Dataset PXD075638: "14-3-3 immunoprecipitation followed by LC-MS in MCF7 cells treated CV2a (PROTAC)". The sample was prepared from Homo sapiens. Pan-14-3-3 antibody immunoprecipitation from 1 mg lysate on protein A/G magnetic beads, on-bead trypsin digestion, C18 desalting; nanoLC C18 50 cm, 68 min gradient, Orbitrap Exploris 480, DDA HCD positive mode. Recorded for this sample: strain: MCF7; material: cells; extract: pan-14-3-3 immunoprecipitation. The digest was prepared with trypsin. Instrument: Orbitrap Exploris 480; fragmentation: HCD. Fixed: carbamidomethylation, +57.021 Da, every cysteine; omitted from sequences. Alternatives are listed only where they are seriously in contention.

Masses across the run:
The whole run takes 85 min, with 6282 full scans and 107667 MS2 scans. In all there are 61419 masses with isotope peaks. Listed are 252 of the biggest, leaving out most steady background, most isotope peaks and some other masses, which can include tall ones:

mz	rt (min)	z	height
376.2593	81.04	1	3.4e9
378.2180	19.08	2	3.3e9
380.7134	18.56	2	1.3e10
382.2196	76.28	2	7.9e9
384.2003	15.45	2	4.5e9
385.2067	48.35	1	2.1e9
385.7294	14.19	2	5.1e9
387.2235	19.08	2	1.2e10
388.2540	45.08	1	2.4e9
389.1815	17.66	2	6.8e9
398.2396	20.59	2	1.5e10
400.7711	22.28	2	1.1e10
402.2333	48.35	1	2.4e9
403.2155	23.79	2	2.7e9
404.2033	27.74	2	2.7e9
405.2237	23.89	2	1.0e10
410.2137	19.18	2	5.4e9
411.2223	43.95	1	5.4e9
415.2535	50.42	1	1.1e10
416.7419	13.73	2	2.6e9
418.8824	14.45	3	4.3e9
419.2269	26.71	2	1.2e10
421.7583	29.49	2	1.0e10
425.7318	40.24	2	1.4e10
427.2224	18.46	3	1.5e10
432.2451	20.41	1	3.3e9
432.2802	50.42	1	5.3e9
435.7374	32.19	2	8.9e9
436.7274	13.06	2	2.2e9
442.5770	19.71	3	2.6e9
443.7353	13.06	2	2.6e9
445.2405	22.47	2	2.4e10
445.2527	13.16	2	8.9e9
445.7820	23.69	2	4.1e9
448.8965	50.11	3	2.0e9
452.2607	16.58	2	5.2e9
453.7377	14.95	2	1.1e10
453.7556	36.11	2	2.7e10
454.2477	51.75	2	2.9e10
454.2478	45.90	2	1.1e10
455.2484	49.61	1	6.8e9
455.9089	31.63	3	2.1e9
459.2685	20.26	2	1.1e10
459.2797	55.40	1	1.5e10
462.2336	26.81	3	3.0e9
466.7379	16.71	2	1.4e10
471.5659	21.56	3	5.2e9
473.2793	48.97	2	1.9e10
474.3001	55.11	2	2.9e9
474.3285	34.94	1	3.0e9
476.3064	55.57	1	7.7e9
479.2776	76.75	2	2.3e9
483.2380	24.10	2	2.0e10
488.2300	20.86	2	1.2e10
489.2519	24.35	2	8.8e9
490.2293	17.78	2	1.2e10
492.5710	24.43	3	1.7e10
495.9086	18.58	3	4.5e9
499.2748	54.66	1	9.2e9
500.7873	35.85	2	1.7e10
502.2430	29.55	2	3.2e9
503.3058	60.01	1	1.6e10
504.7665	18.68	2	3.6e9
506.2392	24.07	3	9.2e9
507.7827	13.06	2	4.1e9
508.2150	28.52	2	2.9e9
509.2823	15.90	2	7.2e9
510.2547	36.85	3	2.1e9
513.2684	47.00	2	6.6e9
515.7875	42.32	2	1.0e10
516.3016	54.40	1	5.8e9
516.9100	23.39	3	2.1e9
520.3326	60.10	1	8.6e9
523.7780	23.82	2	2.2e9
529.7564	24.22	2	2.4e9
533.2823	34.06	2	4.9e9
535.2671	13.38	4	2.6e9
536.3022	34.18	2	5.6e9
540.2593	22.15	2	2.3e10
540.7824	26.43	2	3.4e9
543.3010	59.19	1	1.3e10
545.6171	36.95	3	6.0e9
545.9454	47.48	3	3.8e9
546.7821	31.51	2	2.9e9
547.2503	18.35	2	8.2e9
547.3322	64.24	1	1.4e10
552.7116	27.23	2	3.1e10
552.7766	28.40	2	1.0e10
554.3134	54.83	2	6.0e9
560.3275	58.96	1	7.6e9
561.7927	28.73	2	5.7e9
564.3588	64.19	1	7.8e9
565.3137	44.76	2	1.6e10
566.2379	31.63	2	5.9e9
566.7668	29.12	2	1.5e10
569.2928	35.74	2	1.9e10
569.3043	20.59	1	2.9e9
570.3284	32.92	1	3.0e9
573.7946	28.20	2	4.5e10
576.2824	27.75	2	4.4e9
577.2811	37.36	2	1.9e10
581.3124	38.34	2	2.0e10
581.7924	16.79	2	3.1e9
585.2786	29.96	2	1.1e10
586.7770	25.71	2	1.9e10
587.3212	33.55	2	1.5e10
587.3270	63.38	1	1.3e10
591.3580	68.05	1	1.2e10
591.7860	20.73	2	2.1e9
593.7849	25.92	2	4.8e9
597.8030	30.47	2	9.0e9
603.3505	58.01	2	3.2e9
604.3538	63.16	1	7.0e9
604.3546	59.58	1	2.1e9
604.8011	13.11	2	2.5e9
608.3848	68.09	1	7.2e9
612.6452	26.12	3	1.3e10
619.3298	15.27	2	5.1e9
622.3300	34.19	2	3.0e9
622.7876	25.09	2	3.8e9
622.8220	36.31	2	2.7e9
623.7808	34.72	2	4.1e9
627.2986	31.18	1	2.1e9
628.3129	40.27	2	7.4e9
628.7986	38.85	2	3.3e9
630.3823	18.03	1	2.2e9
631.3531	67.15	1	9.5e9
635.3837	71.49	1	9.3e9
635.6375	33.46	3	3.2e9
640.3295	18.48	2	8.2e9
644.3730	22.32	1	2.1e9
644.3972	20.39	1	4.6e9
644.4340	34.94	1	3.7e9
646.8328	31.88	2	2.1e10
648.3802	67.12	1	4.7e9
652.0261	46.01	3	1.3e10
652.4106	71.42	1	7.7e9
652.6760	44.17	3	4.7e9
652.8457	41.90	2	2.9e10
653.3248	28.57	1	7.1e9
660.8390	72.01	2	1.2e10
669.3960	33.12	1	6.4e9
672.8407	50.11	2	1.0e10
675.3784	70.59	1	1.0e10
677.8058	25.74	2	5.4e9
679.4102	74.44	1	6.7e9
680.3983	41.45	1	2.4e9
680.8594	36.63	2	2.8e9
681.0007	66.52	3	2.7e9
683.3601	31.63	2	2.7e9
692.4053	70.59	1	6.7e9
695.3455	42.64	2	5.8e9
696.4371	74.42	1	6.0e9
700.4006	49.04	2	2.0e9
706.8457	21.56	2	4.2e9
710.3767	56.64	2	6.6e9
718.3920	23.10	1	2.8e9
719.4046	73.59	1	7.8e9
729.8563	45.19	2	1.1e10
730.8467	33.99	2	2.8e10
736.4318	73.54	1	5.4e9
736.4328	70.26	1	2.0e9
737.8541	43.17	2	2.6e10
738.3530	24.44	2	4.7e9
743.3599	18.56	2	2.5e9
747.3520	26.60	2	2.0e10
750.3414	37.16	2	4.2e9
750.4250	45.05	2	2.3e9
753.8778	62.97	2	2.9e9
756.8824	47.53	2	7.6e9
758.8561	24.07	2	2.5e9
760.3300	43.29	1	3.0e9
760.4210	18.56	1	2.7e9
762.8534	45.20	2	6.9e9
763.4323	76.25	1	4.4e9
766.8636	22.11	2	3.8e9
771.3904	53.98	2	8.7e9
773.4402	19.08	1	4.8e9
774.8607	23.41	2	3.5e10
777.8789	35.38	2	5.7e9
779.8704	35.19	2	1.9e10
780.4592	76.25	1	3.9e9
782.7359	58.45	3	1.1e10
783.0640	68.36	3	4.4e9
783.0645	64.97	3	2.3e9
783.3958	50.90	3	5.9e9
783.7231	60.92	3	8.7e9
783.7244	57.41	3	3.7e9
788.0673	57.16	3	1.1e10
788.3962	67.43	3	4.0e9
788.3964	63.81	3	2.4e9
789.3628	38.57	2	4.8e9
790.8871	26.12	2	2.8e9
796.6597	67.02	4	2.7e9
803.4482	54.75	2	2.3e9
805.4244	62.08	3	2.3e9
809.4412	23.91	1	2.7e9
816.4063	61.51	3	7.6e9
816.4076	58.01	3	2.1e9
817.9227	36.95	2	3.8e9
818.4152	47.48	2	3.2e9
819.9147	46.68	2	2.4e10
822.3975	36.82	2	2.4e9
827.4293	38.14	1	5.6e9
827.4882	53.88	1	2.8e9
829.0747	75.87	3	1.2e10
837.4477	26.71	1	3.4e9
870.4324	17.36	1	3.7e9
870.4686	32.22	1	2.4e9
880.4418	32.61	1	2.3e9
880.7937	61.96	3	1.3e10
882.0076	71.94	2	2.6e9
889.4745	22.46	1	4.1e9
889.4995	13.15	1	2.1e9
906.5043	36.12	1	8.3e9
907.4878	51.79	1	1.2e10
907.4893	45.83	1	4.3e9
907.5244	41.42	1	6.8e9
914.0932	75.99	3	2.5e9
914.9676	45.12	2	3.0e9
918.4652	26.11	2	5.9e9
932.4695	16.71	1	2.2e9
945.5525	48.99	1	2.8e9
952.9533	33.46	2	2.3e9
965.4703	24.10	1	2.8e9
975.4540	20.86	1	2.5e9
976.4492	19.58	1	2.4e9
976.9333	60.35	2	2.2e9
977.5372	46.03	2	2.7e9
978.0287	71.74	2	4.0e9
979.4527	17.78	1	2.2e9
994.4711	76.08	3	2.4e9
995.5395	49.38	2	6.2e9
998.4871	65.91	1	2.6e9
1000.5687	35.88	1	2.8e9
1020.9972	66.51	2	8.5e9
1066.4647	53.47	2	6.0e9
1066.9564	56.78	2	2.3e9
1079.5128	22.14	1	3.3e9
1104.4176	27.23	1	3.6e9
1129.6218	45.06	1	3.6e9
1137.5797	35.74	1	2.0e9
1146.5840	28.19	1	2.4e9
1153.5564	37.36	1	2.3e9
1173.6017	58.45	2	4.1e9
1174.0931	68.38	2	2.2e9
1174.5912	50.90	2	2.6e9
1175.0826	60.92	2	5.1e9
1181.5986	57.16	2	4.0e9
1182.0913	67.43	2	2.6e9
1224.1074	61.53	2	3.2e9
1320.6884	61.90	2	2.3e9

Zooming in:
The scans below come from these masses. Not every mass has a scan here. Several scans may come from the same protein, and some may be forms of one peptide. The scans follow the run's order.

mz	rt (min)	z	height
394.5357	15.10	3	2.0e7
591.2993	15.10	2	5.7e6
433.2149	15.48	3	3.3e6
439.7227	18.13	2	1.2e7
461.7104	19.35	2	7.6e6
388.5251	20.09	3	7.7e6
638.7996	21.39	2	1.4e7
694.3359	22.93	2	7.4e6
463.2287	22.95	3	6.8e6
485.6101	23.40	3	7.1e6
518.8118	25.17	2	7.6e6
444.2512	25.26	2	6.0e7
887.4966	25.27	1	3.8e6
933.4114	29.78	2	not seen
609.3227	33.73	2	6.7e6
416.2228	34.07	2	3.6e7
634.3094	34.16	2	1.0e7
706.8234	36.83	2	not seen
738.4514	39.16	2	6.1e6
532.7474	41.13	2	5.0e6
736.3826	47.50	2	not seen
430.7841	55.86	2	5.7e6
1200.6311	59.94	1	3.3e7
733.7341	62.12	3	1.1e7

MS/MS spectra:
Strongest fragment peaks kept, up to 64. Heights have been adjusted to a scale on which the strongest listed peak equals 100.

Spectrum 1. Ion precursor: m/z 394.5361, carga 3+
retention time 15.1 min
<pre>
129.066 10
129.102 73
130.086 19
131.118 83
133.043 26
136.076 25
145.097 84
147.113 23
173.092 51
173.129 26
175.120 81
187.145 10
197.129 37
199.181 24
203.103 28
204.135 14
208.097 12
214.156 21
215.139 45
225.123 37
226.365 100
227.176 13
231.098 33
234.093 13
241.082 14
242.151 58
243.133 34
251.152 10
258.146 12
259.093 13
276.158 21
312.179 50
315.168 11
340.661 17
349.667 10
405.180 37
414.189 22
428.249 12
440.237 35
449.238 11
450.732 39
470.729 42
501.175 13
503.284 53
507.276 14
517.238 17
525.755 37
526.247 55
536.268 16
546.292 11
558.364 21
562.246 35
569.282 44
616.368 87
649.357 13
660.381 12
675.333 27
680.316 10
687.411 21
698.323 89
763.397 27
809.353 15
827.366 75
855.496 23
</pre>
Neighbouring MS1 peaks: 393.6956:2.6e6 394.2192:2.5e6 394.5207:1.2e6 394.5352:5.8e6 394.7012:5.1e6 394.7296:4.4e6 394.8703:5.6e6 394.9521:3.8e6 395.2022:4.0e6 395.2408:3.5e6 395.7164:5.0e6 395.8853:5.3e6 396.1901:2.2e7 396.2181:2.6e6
Peptide: LQLEEEQHR, high, 99%
Protein: Periplakin (PPL, O60437)
Peak labels: 698.323 y_5 | 175.120 y_1 | 827.366 y_6 | 242.151 b_2 | 526.247 y_8-NH3^2+ | 312.179 y_2 | 569.282 y_4 | 470.729 y_7^2+ | 405.180 y_6-H2O^2+ | 225.123 b_2-NH3 | 525.755 y_8-H2O^2+ | 440.237 y_3 | 414.189 y_6^2+ | 214.156 a_2 | 340.661 y_5-H2O^2+ | 809.353 y_6-H2O | 680.316 y_5-H2O | 349.667 y_5^2+
Likely also present: CTTSILHNLSHHR/4 at m/z 394.70, with 449.238 y_3 | 536.268 y_4 | 649.357 y_5 | 763.397 y_6

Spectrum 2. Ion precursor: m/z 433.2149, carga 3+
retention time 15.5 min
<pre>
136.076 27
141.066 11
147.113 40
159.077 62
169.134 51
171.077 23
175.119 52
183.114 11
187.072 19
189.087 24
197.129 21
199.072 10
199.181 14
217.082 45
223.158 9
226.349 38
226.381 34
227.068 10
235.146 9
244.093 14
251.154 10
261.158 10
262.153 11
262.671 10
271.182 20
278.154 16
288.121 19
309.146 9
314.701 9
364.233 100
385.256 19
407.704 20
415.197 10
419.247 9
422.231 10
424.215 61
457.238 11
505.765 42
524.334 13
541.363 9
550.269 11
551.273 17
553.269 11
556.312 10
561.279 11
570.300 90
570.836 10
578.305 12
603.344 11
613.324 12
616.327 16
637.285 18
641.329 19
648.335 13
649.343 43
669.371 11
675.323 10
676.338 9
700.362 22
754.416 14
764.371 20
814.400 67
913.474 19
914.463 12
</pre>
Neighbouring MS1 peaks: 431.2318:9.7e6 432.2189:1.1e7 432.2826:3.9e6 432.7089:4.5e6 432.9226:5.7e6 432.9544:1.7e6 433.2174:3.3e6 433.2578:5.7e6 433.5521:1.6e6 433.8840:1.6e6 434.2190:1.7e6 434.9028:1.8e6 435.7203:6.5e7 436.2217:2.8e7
Peptide: TGEPVNSGHMIR, high, 99%
Protein: Pleckstrin homology domain-containing family A member 7 (PLEKHA7, Q6IQ23)
Peak labels: 814.400 y_7 | 159.077 b_2 | 175.119 y_1 | 505.765 y_9^2+ | 700.362 y_6 | 407.704 y_7^2+ | 288.121 b_3 | 913.474 y_8 | 613.324 y_5 | 457.238 y_8^2+ | 141.066 b_2-H2O | 561.279 y_10-H2O^2+ | 419.247 y_3

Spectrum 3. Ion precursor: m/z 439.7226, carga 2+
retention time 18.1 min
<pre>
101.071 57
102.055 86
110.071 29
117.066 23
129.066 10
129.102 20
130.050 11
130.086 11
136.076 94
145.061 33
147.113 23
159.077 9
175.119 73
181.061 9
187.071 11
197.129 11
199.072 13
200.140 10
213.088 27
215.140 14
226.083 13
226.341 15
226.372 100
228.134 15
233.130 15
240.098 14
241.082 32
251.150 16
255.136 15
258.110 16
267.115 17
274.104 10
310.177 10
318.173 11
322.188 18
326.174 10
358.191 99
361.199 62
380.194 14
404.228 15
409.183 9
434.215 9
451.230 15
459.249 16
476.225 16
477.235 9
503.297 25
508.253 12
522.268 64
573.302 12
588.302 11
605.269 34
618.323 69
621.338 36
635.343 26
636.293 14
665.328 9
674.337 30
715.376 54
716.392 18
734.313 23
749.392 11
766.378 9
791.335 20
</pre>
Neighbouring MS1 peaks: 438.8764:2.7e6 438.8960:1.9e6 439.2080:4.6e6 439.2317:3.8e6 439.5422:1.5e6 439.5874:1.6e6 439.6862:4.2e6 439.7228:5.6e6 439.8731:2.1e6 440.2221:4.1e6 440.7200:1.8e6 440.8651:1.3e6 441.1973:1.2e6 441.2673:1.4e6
Peptide: YPDVQTR, fairly high, 95%
Protein: Cytochrome P450 1B1 (CYP1B1, Q16678)
Peak labels: 358.191 y_6^2+ | 136.076 imm(Y) | 175.119 y_1 | 618.323 y_5 | 101.071 imm(Q) | 715.376 y_6 | 503.297 y_4 | 404.228 y_3 | 233.130 a_2

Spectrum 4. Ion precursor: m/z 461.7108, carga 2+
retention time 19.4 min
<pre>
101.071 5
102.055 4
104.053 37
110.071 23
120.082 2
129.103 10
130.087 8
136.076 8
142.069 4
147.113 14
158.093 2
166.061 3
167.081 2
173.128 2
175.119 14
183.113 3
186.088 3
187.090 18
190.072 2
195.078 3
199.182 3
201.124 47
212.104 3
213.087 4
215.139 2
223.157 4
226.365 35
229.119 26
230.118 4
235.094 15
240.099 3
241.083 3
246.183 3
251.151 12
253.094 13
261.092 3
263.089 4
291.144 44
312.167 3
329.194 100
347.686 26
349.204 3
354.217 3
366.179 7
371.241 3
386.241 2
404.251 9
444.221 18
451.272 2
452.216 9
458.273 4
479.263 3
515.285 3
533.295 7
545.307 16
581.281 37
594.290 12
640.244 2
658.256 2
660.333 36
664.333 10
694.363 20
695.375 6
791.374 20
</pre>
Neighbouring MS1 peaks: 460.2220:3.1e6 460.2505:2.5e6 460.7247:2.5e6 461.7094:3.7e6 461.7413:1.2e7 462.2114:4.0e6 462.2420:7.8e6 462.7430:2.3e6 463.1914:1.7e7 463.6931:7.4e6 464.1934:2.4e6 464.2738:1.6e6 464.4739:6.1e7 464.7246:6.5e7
Peptide: MMDSSPVR, high, 99%
Protein: Tyrosine-protein phosphatase non-receptor type 21 (PTPN21, Q16825)
Peak labels: 104.053 imm(M) | 660.333 y_6 | 791.374 y_7 | 545.307 y_5 | 235.094 a_2 | 175.119 y_1 | 263.089 b_2 | 458.273 y_4 | 371.241 y_3 | 354.217 y_3-NH3 | 158.093 y_1-NH3
Likely also present: DIIHDPGR/2 at m/z 461.74, with 229.119 b_2 | 329.194 y_3 | 444.221 y_4 | 479.263 b_4 | 581.281 y_5 | 594.290 b_5 | 694.363 y_6

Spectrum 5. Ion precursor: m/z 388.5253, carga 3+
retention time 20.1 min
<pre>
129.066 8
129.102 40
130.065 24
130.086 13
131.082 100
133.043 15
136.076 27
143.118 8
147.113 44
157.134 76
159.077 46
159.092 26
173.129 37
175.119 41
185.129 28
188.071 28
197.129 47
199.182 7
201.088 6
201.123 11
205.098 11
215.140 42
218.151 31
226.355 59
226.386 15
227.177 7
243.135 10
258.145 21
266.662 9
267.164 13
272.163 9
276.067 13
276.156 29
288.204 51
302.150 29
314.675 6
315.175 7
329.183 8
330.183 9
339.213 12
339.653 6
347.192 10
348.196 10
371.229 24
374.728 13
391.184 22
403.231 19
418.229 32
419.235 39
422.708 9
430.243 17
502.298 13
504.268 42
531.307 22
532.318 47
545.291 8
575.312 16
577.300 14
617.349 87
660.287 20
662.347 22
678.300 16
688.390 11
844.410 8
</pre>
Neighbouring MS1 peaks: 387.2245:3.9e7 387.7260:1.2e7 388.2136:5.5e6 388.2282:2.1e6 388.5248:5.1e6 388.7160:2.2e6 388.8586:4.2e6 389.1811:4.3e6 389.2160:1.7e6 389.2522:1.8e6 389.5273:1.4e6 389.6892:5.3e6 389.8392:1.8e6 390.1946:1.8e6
Peptide: ALGSHHTASPW, low, 55%
Protein: Trans-acting T-cell-specific transcription factor GATA-3 (GATA3, P23771), if the peptide is right
Peak labels: 157.134 a_2 | 302.150 y_2 | 185.129 b_2 | 159.092 imm(W) | 205.098 y_1 | 422.708 b_9-H2O^2+ | 329.183 b_4 | 844.410 b_9-H2O

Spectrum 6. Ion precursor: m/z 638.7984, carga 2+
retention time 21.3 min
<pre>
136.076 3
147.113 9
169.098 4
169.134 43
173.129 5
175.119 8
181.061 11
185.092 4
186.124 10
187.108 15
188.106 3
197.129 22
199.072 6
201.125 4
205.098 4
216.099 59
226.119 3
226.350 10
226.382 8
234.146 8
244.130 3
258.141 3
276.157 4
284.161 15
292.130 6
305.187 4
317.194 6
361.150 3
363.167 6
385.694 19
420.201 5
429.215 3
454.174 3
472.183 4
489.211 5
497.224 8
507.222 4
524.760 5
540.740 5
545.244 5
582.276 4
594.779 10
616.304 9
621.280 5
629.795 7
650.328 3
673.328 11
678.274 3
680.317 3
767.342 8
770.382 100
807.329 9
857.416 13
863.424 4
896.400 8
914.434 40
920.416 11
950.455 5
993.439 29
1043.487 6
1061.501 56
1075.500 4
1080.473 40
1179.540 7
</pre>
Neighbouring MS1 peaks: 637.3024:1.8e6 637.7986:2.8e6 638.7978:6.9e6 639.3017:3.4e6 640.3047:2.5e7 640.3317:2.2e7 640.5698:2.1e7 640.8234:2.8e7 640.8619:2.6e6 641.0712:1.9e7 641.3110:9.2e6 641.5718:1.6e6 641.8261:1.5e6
Peptide: SQFGSPGPSDAAR, high, 99%
Protein: Transcription factor HIVEP3 (HIVEP3, Q5T1R4)
Peak labels: 770.382 y_8 | 216.099 b_2 | 1061.501 y_11 | 914.434 y_10 | 385.694 y_8^2+ | 857.416 y_9 | 673.328 y_7 | 616.304 y_6 | 175.119 y_1 | 629.795 precursor-H2O^2+ | 317.194 y_3 | 199.072 b_2-NH3 | 363.167 b_3 | 1043.487 y_11-H2O | 292.130 internal FGS | 420.201 y_9-H2O^2+ | 489.211 b_5-H2O | 507.222 b_5 | 205.098 internal FG | 185.092 internal SP | 188.106 a_2 | 429.215 y_9^2+

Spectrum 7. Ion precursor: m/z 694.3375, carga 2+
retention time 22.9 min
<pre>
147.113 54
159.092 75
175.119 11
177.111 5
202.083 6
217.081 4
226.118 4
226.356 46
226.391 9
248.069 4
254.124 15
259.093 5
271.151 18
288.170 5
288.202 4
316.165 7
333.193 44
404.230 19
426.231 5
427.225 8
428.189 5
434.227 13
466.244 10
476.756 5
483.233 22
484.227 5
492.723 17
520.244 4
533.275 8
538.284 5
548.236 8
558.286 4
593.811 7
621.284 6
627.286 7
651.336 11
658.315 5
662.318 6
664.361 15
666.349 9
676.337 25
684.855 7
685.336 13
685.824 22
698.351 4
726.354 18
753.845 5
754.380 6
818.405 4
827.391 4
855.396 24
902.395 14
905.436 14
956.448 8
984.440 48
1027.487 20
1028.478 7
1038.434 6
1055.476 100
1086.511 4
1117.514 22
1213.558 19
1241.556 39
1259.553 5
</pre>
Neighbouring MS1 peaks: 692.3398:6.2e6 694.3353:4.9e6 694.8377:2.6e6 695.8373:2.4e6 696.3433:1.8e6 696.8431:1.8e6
Peptide: NRPDSGVEEAWK, high, 99%
Protein: Periplakin (PPL, O60437)
Peak labels: 1055.476 b_10 | 159.092 imm(W) | 147.113 y_1 | 984.440 b_9 | 333.193 y_2 | 1241.556 b_11 | 855.396 b_8 | 483.233 b_4 | 685.824 precursor-NH3^2+ | 1117.514 y_10 | 1027.487 a_10 | 1213.558 a_11 | 404.230 y_3 | 726.354 b_7 | 271.151 b_2 | 492.723 b_9^2+ | 254.124 b_2-NH3 | 905.436 y_8 | 685.336 precursor-H2O^2+ | 956.448 a_9 | 533.275 y_4 | 316.165 y_2-NH3 | 627.286 b_6 | 662.318 y_5 | 621.284 b_11^2+ | 259.093 internal EE | 818.405 y_7

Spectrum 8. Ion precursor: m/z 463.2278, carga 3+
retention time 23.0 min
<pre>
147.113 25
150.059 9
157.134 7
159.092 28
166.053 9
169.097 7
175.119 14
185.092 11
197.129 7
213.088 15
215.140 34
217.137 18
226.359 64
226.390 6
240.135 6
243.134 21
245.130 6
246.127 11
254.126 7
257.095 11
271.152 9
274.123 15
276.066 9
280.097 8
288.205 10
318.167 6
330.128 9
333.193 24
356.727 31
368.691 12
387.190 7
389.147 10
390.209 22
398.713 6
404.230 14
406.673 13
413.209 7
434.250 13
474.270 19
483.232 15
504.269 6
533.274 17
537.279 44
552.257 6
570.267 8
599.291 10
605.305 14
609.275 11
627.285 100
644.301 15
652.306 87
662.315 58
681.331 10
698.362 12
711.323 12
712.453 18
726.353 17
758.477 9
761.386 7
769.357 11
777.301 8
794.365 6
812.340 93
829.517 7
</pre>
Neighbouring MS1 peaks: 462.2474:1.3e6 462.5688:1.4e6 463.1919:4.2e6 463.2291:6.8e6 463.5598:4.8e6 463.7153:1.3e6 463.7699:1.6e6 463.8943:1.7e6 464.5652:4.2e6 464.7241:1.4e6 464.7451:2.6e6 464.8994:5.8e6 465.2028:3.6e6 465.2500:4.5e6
The same neutral mass as scan 7, in a different charge state and at about the same time. The peaks in common include scan 7's b_4, b_6, b_7, y_1, y_2, y_3, y_4 and y_5.
Peptide: NRPDSGVEEAWK, fairly high, 90%
Protein: Periplakin (PPL, O60437)
Peak labels: 627.285 b_6 | 662.315 y_5 | 159.092 imm(W) | 147.113 y_1 | 333.193 y_2 | 726.353 b_7 | 533.274 y_4 | 644.301 y_5-H2O | 483.232 b_4 | 404.230 y_3 | 698.362 a_7 | 609.275 b_6-H2O | 599.291 a_6 | 271.152 b_2 | 330.128 internal EEA | 570.267 b_5 | 761.386 y_6 | 254.126 b_2-NH3 | 552.257 b_5-H2O
Likely also present: ICDFGASR/2 at m/z 463.21, with 175.119 y_1 | 274.123 b_2 | 389.147 b_3 | 390.209 y_4 | 537.279 y_5 | 652.306 y_6 | 812.340 y_7

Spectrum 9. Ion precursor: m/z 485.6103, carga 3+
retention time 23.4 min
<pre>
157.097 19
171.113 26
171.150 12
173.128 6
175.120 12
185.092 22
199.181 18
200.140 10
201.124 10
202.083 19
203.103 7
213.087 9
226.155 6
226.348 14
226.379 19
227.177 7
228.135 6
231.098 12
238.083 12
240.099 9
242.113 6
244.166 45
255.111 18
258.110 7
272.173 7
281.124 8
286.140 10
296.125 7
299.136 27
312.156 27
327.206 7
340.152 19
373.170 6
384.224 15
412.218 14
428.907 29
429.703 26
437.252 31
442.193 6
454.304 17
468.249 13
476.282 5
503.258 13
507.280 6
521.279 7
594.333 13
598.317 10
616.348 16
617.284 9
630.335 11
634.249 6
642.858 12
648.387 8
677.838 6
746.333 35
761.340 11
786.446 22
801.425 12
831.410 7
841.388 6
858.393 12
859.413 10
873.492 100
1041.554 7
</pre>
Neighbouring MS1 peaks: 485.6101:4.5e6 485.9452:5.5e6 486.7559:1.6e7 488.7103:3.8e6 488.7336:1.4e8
Peptide: VAPSNLPQGHPLPK, fairly high, 90%
Protein: Uncharacterized protein C6orf132 (C6orf132, Q5T0Z8)
Peak labels: 873.492 y_8 | 244.166 y_2 | 437.252 y_8^2+ | 428.907 y_12^3+ | 299.136 internal PSN | 171.113 b_2 | 454.304 y_4 | 412.218 internal PSNL | 594.333 y_11^2+ | 642.858 y_12^2+ | 630.335 internal PQGHPL | 281.124 internal PSN-H2O | 648.387 y_6 | 226.155 y_2-H2O

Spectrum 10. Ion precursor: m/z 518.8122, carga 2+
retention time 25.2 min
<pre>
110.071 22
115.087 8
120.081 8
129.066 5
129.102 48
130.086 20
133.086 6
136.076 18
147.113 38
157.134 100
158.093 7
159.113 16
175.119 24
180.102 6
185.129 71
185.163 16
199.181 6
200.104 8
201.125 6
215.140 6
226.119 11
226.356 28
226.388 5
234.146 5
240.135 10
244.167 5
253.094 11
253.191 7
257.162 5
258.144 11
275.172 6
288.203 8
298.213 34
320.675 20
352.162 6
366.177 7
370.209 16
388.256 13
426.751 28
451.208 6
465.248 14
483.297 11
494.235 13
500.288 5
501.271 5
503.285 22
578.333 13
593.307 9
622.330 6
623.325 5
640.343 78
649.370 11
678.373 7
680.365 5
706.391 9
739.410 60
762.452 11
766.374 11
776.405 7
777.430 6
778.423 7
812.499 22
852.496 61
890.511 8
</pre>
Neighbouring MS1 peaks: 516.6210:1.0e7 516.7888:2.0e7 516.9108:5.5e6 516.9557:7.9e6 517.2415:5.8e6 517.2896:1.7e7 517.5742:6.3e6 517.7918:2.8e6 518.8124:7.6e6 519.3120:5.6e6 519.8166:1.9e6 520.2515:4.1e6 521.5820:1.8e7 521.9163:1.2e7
Peptide: ALLVHDLQK, high, 99%
Protein: Golgi-specific brefeldin A-resistance guanine nucleotide exchange factor 1 (GBF1, Q92538)
Peak labels: 157.134 a_2 | 640.343 y_5 | 185.129 b_2 | 852.496 y_7 | 739.410 y_6 | 129.102 y_1-H2O | 147.113 y_1 | 298.213 b_3 | 426.751 y_7^2+ | 110.071 imm(H) | 503.285 y_4 | 320.675 y_5^2+ | 130.086 y_1-NH3 | 370.209 y_6^2+ | 465.248 internal LVHD | 388.256 y_3 | 494.235 internal HDLQ | 483.297 y_8^2+ | 253.094 internal HD | 649.370 b_6 | 762.452 b_7 | 258.144 y_2-NH3 | 890.511 b_8 | 366.177 internal HDL | 622.330 y_5-H2O | 352.162 internal VHD | 275.172 y_2 | 257.162 y_2-H2O

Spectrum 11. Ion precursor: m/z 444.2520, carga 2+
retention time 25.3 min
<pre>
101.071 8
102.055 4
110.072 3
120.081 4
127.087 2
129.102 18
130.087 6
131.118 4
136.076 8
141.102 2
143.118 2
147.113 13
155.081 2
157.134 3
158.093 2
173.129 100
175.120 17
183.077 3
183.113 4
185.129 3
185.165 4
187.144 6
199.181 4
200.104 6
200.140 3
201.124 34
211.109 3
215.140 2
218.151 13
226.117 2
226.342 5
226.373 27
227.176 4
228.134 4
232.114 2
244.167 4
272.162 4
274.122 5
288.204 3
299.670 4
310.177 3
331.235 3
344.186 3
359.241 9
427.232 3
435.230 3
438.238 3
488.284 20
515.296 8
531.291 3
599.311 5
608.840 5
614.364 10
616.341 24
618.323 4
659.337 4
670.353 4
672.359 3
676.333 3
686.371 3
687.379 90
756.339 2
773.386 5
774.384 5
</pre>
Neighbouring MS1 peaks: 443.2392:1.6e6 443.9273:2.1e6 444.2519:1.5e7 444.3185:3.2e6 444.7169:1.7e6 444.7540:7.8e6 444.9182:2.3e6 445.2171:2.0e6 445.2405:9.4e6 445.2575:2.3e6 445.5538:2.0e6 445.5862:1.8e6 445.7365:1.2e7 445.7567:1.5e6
Peptide: SLAQEALR, fairly high, 95%
Protein: Nck-associated protein 1 (NCKAP1, Q9Y2A7)
Peak labels: 173.129 a_2 | 687.379 y_6 | 201.124 b_2 | 616.341 y_5 | 488.284 y_4 | 175.120 y_1 | 359.241 y_3 | 101.071 imm(Q) | 200.104 internal AQ | 599.311 y_5-NH3 | 183.113 b_2-H2O | 670.353 y_6-NH3 | 102.055 imm(E) | 244.167 a_3 | 299.670 y_5-H2O^2+ | 272.162 b_3 | 288.204 y_2 | 157.134 internal LA-CO | 185.129 internal LA | 158.093 y_1-NH3

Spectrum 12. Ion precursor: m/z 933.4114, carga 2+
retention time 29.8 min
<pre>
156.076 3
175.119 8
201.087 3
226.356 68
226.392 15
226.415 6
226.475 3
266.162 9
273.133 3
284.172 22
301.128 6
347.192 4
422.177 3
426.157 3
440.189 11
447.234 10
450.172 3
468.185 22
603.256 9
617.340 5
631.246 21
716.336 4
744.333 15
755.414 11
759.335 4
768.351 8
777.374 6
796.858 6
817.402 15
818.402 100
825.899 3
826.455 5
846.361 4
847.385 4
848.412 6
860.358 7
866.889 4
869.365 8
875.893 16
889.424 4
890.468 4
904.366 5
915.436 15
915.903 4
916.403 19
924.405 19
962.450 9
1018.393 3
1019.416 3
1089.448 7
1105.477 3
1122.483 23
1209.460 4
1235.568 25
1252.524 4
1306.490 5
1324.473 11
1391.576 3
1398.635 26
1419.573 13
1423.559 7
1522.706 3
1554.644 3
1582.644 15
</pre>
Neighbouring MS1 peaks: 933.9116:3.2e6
Peptide: DGTGHYLCNACGLYHK, high, 99%
Protein: Trans-acting T-cell-specific transcription factor GATA-3 (GATA3, P23771) (or a close relative)
Peak labels: 1398.635 y_11 | 1235.568 y_10 | 1122.483 y_9 | 284.172 y_2 | 468.185 b_5 | 631.246 b_6 | 924.405 precursor-H2O^2+ | 875.893 y_15^2+ | 1582.644 b_14 | 744.333 b_7 | 1419.573 b_13 | 440.189 a_5 | 447.234 y_3 | 962.450 y_8 | 266.162 y_2-H2O | 603.256 a_6 | 768.351 y_12^2+ | 860.358 b_15^2+ | 1089.448 b_10 | 848.412 y_7 | 301.128 internal HY | 777.374 y_6 | 796.858 y_13^2+ | 904.366 b_8 | 1306.490 b_12 | 617.340 y_5 | 847.385 y_14^2+ | 866.889 y_15-H2O^2+ | 716.336 a_7 | 1018.393 b_9 | 1554.644 a_14 | 450.172 b_5-H2O | 1391.576 a_13 | 273.133 internal HY-CO

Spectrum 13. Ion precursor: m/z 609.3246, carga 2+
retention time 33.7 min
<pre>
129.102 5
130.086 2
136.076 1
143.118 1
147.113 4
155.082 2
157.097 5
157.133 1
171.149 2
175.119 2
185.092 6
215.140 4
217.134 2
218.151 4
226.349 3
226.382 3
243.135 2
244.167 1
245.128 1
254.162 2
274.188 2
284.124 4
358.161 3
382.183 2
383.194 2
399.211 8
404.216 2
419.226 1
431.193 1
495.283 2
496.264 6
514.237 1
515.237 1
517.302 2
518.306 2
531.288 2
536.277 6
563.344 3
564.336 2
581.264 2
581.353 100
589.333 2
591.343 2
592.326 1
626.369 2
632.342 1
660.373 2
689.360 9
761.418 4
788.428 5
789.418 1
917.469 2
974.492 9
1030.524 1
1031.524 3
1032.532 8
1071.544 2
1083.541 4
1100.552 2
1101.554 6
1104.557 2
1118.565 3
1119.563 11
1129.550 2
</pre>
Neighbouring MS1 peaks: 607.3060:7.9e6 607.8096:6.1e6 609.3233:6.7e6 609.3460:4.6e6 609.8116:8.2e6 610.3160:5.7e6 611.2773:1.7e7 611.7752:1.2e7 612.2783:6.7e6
Peptide: IEDVTAGLSANK, fairly high, 90%
Protein: Pleckstrin homology domain-containing family A member 7 (PLEKHA7, Q6IQ23)
Peak labels: 129.102 y_1-H2O | 215.140 a_2 | 147.113 y_1 | 761.418 y_8 | 358.161 b_3 | 243.135 b_2 | 1071.544 b_11 | 130.086 y_1-NH3 | 1104.557 y_11 | 589.333 y_6 | 660.373 y_7 | 419.226 y_4
Likely also present: FPGEVGTAGEVR/2 at m/z 609.81, with 175.119 y_1 | 245.128 b_2 | 274.188 y_2 | 431.193 b_4 | 531.288 y_5 | 632.342 y_6 | 689.360 y_7 | 788.428 y_8 | 917.469 y_9 | 974.492 y_10

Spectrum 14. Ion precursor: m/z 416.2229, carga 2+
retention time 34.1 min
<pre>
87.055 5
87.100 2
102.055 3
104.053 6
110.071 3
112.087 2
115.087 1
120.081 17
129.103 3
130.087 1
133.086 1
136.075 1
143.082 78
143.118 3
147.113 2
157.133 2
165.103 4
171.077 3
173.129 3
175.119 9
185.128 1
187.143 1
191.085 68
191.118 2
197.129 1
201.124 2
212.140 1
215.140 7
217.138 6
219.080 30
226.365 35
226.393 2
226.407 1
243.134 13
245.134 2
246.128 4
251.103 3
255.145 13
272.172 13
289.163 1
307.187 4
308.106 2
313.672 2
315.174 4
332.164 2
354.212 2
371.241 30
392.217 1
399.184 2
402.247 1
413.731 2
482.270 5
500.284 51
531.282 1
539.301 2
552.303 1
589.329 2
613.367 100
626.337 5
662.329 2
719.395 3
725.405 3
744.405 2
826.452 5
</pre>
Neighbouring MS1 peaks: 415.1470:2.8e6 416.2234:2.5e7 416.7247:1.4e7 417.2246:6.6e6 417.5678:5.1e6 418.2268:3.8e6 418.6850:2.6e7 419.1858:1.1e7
Peptide: SMLEVPR, high, 99%
Protein: Pleckstrin homology domain-containing family A member 7 (PLEKHA7, Q6IQ23) (or a close relative)
Peak labels: 613.367 y_5 | 191.085 a_2 | 500.284 y_4 | 219.080 b_2 | 371.241 y_3 | 243.134 internal LE | 272.172 y_2 | 255.145 y_2-NH3 | 175.119 y_1 | 215.140 internal LE-CO | 104.053 imm(M) | 217.138 internal ML-CO | 482.270 y_4-H2O | 307.187 y_5^2+ | 102.055 imm(E) | 332.164 b_3 | 744.405 y_6 | 354.212 y_3-NH3 | 245.134 internal ML | 112.087 imm(R-NH3) | 197.129 internal VP
Likely also present: FCITVSHLNR/3 at m/z 416.22, with 289.163 y_2 | 308.106 b_2 | 402.247 y_3 | 539.301 y_4 | 626.337 y_5 | 725.405 y_6 | 826.452 y_7

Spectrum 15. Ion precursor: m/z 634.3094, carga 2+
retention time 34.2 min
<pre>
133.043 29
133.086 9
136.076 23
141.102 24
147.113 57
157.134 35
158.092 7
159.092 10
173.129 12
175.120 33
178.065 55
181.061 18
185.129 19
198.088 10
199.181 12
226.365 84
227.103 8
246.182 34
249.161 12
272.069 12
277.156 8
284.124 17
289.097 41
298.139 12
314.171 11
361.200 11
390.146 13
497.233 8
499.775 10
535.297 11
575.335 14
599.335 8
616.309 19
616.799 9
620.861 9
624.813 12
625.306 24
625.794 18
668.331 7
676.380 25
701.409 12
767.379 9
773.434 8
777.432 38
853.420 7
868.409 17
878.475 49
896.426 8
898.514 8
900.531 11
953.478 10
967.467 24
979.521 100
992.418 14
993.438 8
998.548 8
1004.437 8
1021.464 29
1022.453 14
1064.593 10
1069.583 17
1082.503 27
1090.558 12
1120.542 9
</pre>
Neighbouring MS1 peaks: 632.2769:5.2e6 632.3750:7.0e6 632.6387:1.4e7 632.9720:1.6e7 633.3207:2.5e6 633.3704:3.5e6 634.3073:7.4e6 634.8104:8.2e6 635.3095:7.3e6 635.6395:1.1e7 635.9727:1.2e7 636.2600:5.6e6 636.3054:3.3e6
Peptide: CQTTTTTLWR, high, 99%
Protein: Trans-acting T-cell-specific transcription factor GATA-3 (GATA3, P23771) (or a close relative)
Peak labels: 979.521 y_8 | 878.475 y_7 | 289.097 b_2 | 777.432 y_6 | 175.120 y_1 | 133.043 a_1 | 676.380 y_5 | 625.306 precursor-H2O^2+ | 625.794 precursor-NH3^2+ | 575.335 y_4 | 390.146 b_3 | 1090.558 y_9-NH3 | 272.069 b_2-NH3 | 361.200 y_2 | 159.092 imm(W) | 158.092 y_1-NH3

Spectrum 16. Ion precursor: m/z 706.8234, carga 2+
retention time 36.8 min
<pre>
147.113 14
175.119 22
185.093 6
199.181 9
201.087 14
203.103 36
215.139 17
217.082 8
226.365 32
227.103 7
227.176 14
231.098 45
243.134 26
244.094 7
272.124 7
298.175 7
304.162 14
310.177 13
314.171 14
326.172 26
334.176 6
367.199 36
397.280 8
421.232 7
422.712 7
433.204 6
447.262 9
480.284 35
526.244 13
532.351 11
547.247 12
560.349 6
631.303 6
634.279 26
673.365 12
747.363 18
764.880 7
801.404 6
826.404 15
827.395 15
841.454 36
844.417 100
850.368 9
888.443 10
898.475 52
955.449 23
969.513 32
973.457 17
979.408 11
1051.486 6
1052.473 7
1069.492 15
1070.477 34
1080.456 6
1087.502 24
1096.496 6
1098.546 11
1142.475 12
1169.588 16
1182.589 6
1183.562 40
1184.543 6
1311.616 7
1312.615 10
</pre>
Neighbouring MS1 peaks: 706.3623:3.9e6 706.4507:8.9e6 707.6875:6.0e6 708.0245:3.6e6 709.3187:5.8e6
Peptide: GVIYECNICGAR selected as M+1, low, 50%
Protein: Transcription factor HIVEP3 (HIVEP3, Q5T1R4), if the peptide is right
Peak labels: 175.119 y_1 | 1142.475 y_9 | 979.408 y_8 | 850.368 y_7

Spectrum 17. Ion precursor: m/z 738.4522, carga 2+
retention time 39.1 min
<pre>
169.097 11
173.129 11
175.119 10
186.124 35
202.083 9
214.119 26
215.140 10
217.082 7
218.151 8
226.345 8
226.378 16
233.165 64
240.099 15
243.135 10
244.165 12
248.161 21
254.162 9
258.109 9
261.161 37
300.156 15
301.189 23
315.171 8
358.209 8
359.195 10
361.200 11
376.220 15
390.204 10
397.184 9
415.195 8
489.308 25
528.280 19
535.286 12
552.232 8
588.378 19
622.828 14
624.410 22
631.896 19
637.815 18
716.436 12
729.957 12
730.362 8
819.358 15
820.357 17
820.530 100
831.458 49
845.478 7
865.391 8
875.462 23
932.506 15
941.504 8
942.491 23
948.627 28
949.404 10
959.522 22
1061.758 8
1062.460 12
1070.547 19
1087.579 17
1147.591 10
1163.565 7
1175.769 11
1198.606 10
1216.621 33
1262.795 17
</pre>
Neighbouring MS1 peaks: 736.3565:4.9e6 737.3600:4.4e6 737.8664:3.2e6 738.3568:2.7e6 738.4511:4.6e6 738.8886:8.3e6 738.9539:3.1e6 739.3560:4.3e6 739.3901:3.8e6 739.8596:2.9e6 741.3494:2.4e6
Peptide: NVSNLKPVPLIGPK, high, 99%
Protein: Saccharopine dehydrogenase-like oxidoreductase (SCCPDH, Q8NBX0)
Peak labels: 820.530 y_8 | 186.124 a_2 | 948.627 y_9 | 214.119 b_2 | 301.189 y_3 | 624.410 y_6 | 631.896 y_12^2+ | 528.280 b_5 | 588.378 y_11^2+ | 1262.795 y_12 | 244.165 y_2 | 1175.769 y_11 | 397.184 b_4-H2O | 415.195 b_4

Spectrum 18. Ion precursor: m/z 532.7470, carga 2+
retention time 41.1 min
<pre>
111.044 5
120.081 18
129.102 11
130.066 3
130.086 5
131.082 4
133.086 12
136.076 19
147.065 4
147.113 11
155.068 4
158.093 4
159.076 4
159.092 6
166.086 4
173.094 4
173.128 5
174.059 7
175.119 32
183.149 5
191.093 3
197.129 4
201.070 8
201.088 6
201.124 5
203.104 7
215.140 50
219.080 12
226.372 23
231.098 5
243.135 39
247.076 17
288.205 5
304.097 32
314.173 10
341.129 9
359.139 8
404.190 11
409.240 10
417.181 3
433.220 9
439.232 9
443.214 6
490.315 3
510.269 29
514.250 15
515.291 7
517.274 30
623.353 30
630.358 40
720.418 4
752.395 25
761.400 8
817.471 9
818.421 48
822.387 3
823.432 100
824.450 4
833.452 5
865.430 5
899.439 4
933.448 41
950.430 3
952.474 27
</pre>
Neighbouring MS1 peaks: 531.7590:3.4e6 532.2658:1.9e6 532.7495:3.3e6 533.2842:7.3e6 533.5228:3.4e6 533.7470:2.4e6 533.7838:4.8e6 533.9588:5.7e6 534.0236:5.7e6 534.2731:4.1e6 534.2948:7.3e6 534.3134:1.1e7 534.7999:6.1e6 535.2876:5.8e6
Peptide: MN(+0.98)GMLLNDR, high, 99%
Protein: Polyadenylate-binding protein 1 (PABPC1, P11940) (or a close relative)
Peak labels: 818.421 y_7 | 933.448 y_8 | 630.358 y_5 | 304.097 b_3 | 175.119 y_1 | 517.274 y_4 | 247.076 b_2 | 219.080 a_2 | 404.190 y_3 | 761.400 y_6 | 158.093 y_1-NH3 | 417.181 internal N(+0.98)GML

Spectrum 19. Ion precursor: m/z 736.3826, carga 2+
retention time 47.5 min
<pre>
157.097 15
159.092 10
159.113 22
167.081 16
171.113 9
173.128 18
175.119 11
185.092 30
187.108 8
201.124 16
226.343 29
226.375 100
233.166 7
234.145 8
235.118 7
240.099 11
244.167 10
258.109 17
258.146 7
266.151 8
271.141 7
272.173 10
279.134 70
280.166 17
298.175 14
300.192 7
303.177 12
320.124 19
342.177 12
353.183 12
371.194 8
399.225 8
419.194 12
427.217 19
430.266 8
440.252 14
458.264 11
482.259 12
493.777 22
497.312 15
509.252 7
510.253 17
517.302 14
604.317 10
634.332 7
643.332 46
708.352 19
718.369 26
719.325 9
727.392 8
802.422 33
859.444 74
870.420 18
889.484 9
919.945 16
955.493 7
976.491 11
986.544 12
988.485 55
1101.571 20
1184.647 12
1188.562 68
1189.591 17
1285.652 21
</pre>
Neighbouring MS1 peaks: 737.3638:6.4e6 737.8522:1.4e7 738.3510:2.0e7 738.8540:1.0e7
Peptide: SVPSLEGPTGFQPR, high, 99%
Protein: Transcription factor HIVEP3 (HIVEP3, Q5T1R4)
Peak labels: 859.444 y_8 | 988.485 y_9 | 643.332 y_12^2+ | 802.422 y_7 | 159.113 a_2 | 1285.652 y_12 | 1101.571 y_10 | 427.217 internal PSLE | 280.166 internal PSL-H2O | 298.175 internal PSL | 353.183 b_4-H2O | 175.119 y_1 | 604.317 y_5 | 272.173 y_2 | 266.151 b_3-H2O | 187.108 b_2 | 371.194 b_4 | 634.332 y_12-H2O^2+

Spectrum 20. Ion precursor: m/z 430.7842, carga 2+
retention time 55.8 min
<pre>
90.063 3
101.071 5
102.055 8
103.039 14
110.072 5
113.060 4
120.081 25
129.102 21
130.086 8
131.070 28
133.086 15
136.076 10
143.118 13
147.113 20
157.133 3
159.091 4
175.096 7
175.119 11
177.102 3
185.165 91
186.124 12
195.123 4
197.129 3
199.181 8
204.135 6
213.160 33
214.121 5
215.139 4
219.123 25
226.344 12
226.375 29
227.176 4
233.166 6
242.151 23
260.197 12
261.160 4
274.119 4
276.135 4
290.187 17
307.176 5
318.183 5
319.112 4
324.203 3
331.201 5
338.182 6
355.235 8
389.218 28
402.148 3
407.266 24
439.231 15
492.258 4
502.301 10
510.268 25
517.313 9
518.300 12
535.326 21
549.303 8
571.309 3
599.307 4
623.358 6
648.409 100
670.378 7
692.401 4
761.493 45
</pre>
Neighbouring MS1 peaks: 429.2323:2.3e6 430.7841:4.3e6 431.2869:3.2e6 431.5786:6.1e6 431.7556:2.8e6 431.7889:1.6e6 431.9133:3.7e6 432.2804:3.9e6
Peptide: VLIQFLK, high, 99%
Protein: Tyrosine-protein phosphatase non-receptor type 21 (PTPN21, Q16825)
Peak labels: 648.409 y_5 | 185.165 a_2 | 761.493 y_6 | 213.160 b_2 | 389.218 internal IQF | 120.081 imm(F) | 407.266 y_3 | 242.151 internal IQ | 129.102 y_1-H2O | 535.326 y_4 | 147.113 y_1 | 260.197 y_2 | 518.300 y_4-NH3 | 502.301 internal LIQF | 517.313 y_4-H2O | 355.235 internal LIQ | 130.086 y_1-NH3 | 199.181 internal LI-CO | 233.166 internal FL-CO | 101.071 imm(Q) | 276.135 internal QF | 227.176 internal LI | 261.160 internal FL

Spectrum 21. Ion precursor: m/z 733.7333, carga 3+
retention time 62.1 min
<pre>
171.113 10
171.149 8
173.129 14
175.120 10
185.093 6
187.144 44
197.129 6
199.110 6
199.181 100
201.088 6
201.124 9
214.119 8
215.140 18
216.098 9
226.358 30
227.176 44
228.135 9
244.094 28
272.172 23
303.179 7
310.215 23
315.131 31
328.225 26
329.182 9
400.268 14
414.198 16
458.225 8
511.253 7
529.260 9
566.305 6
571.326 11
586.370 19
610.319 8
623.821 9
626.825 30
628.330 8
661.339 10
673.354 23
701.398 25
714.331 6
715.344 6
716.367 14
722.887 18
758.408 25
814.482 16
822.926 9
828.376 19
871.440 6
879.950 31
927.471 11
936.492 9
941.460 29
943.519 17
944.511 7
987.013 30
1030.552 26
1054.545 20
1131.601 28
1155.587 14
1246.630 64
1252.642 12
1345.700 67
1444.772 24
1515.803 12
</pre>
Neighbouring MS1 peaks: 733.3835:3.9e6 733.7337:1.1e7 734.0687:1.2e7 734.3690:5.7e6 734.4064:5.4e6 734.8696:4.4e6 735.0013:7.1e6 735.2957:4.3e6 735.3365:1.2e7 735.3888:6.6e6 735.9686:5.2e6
Peptide: LITINEAVVDTSEIDSVKPR, high, 99%
Protein: Transcription factor HIVEP3 (HIVEP3, Q5T1R4)
Peak labels: 199.181 a_2 | 1345.700 y_12 | 1246.630 y_11 | 187.144 internal IT-CO | 227.176 b_2 | 315.131 internal NEA | 879.950 y_16^2+ | 987.013 y_18^2+ | 1131.601 y_10 | 244.094 internal NE | 328.225 b_3 | 1030.552 y_9 | 758.408 y_14^2+ | 701.398 y_6 | 1444.772 y_13 | 272.172 y_2 | 310.215 b_3-H2O | 673.354 y_12^2+ | 586.370 y_5 | 722.887 y_13^2+ | 215.140 internal IT | 943.519 y_8 | 814.482 y_7 | 414.198 internal NEAV | 400.268 y_3 | 1515.803 y_14 | 171.113 internal AV | 175.120 y_1 | 329.182 internal TIN | 216.098 internal NE-CO | 822.926 y_15^2+ | 228.135 internal IN | 623.821 y_11^2+ | 936.492 y_17^2+ | 458.225 internal TINE | 566.305 y_10^2+ | 871.440 y_16-NH3^2+ | 197.129 internal IT-H2O | 201.088 internal EA

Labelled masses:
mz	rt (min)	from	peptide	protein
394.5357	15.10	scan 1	LQLEEEQHR	PPL
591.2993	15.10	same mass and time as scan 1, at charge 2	LQLEEEQHR	PPL
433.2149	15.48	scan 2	TGEPVNSGHMIR	PLEKHA7
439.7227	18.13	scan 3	YPDVQTR	CYP1B1
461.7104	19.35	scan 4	MMDSSPVR	PTPN21
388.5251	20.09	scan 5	ALGSHHTASPW (uncertain)	GATA3, if the peptide is right
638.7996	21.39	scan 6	SQFGSPGPSDAAR	HIVEP3
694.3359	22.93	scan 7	NRPDSGVEEAWK	PPL
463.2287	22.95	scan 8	NRPDSGVEEAWK	PPL
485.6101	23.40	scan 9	VAPSNLPQGHPLPK	C6orf132
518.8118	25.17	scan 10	ALLVHDLQK	GBF1
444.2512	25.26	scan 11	SLAQEALR	NCKAP1
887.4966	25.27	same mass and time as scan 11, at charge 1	SLAQEALR	NCKAP1
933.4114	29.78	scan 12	DGTGHYLCNACGLYHK	GATA3 (or a close relative)
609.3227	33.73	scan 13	IEDVTAGLSANK	PLEKHA7
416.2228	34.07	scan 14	SMLEVPR	PLEKHA7 (or a close relative)
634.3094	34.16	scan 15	CQTTTTTLWR	GATA3 (or a close relative)
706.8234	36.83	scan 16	GVIYECNICGAR selected as M+1 (uncertain)	HIVEP3, if the peptide is right
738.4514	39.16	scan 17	NVSNLKPVPLIGPK	SCCPDH
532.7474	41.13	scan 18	MN(+0.98)GMLLNDR	PABPC1 (or a close relative)
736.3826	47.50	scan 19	SVPSLEGPTGFQPR	HIVEP3
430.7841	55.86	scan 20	VLIQFLK	PTPN21
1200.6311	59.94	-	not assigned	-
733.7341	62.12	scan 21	LITINEAVVDTSEIDSVKPR	HIVEP3

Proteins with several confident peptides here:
- Scans 1, 7 and 8: 2 peptides of Periplakin (PPL, O60437). These scans cover residues 883-894 and 1464-1472 of its 1756 residues.
- Scans 2, 13 and 14: 3 peptides of Pleckstrin homology domain-containing family A member 7 (PLEKHA7, Q6IQ23). These scans cover residues 42-53, 556-562 and 815-826 of its 1121 residues. 1 of the peptides could also come from a close relative.
- Scans 4 and 20: 2 peptides of Tyrosine-protein phosphatase non-receptor type 21 (PTPN21, Q16825). These scans cover residues 771-778 and 1163-1169 of its 1174 residues.
- Scans 6, 19 and 21: 3 peptides of Transcription factor HIVEP3 (HIVEP3, Q5T1R4). These scans cover residues 468-487, 735-747 and 763-776 of its 2406 residues. Scan 16 may belong here too.
- Scans 12 and 15: 2 peptides of Trans-acting T-cell-specific transcription factor GATA-3 (GATA3, P23771). These scans cover residues 277-292 and 320-329 of its 443 residues. Each could also come from a close relative. Scan 5 may belong here too.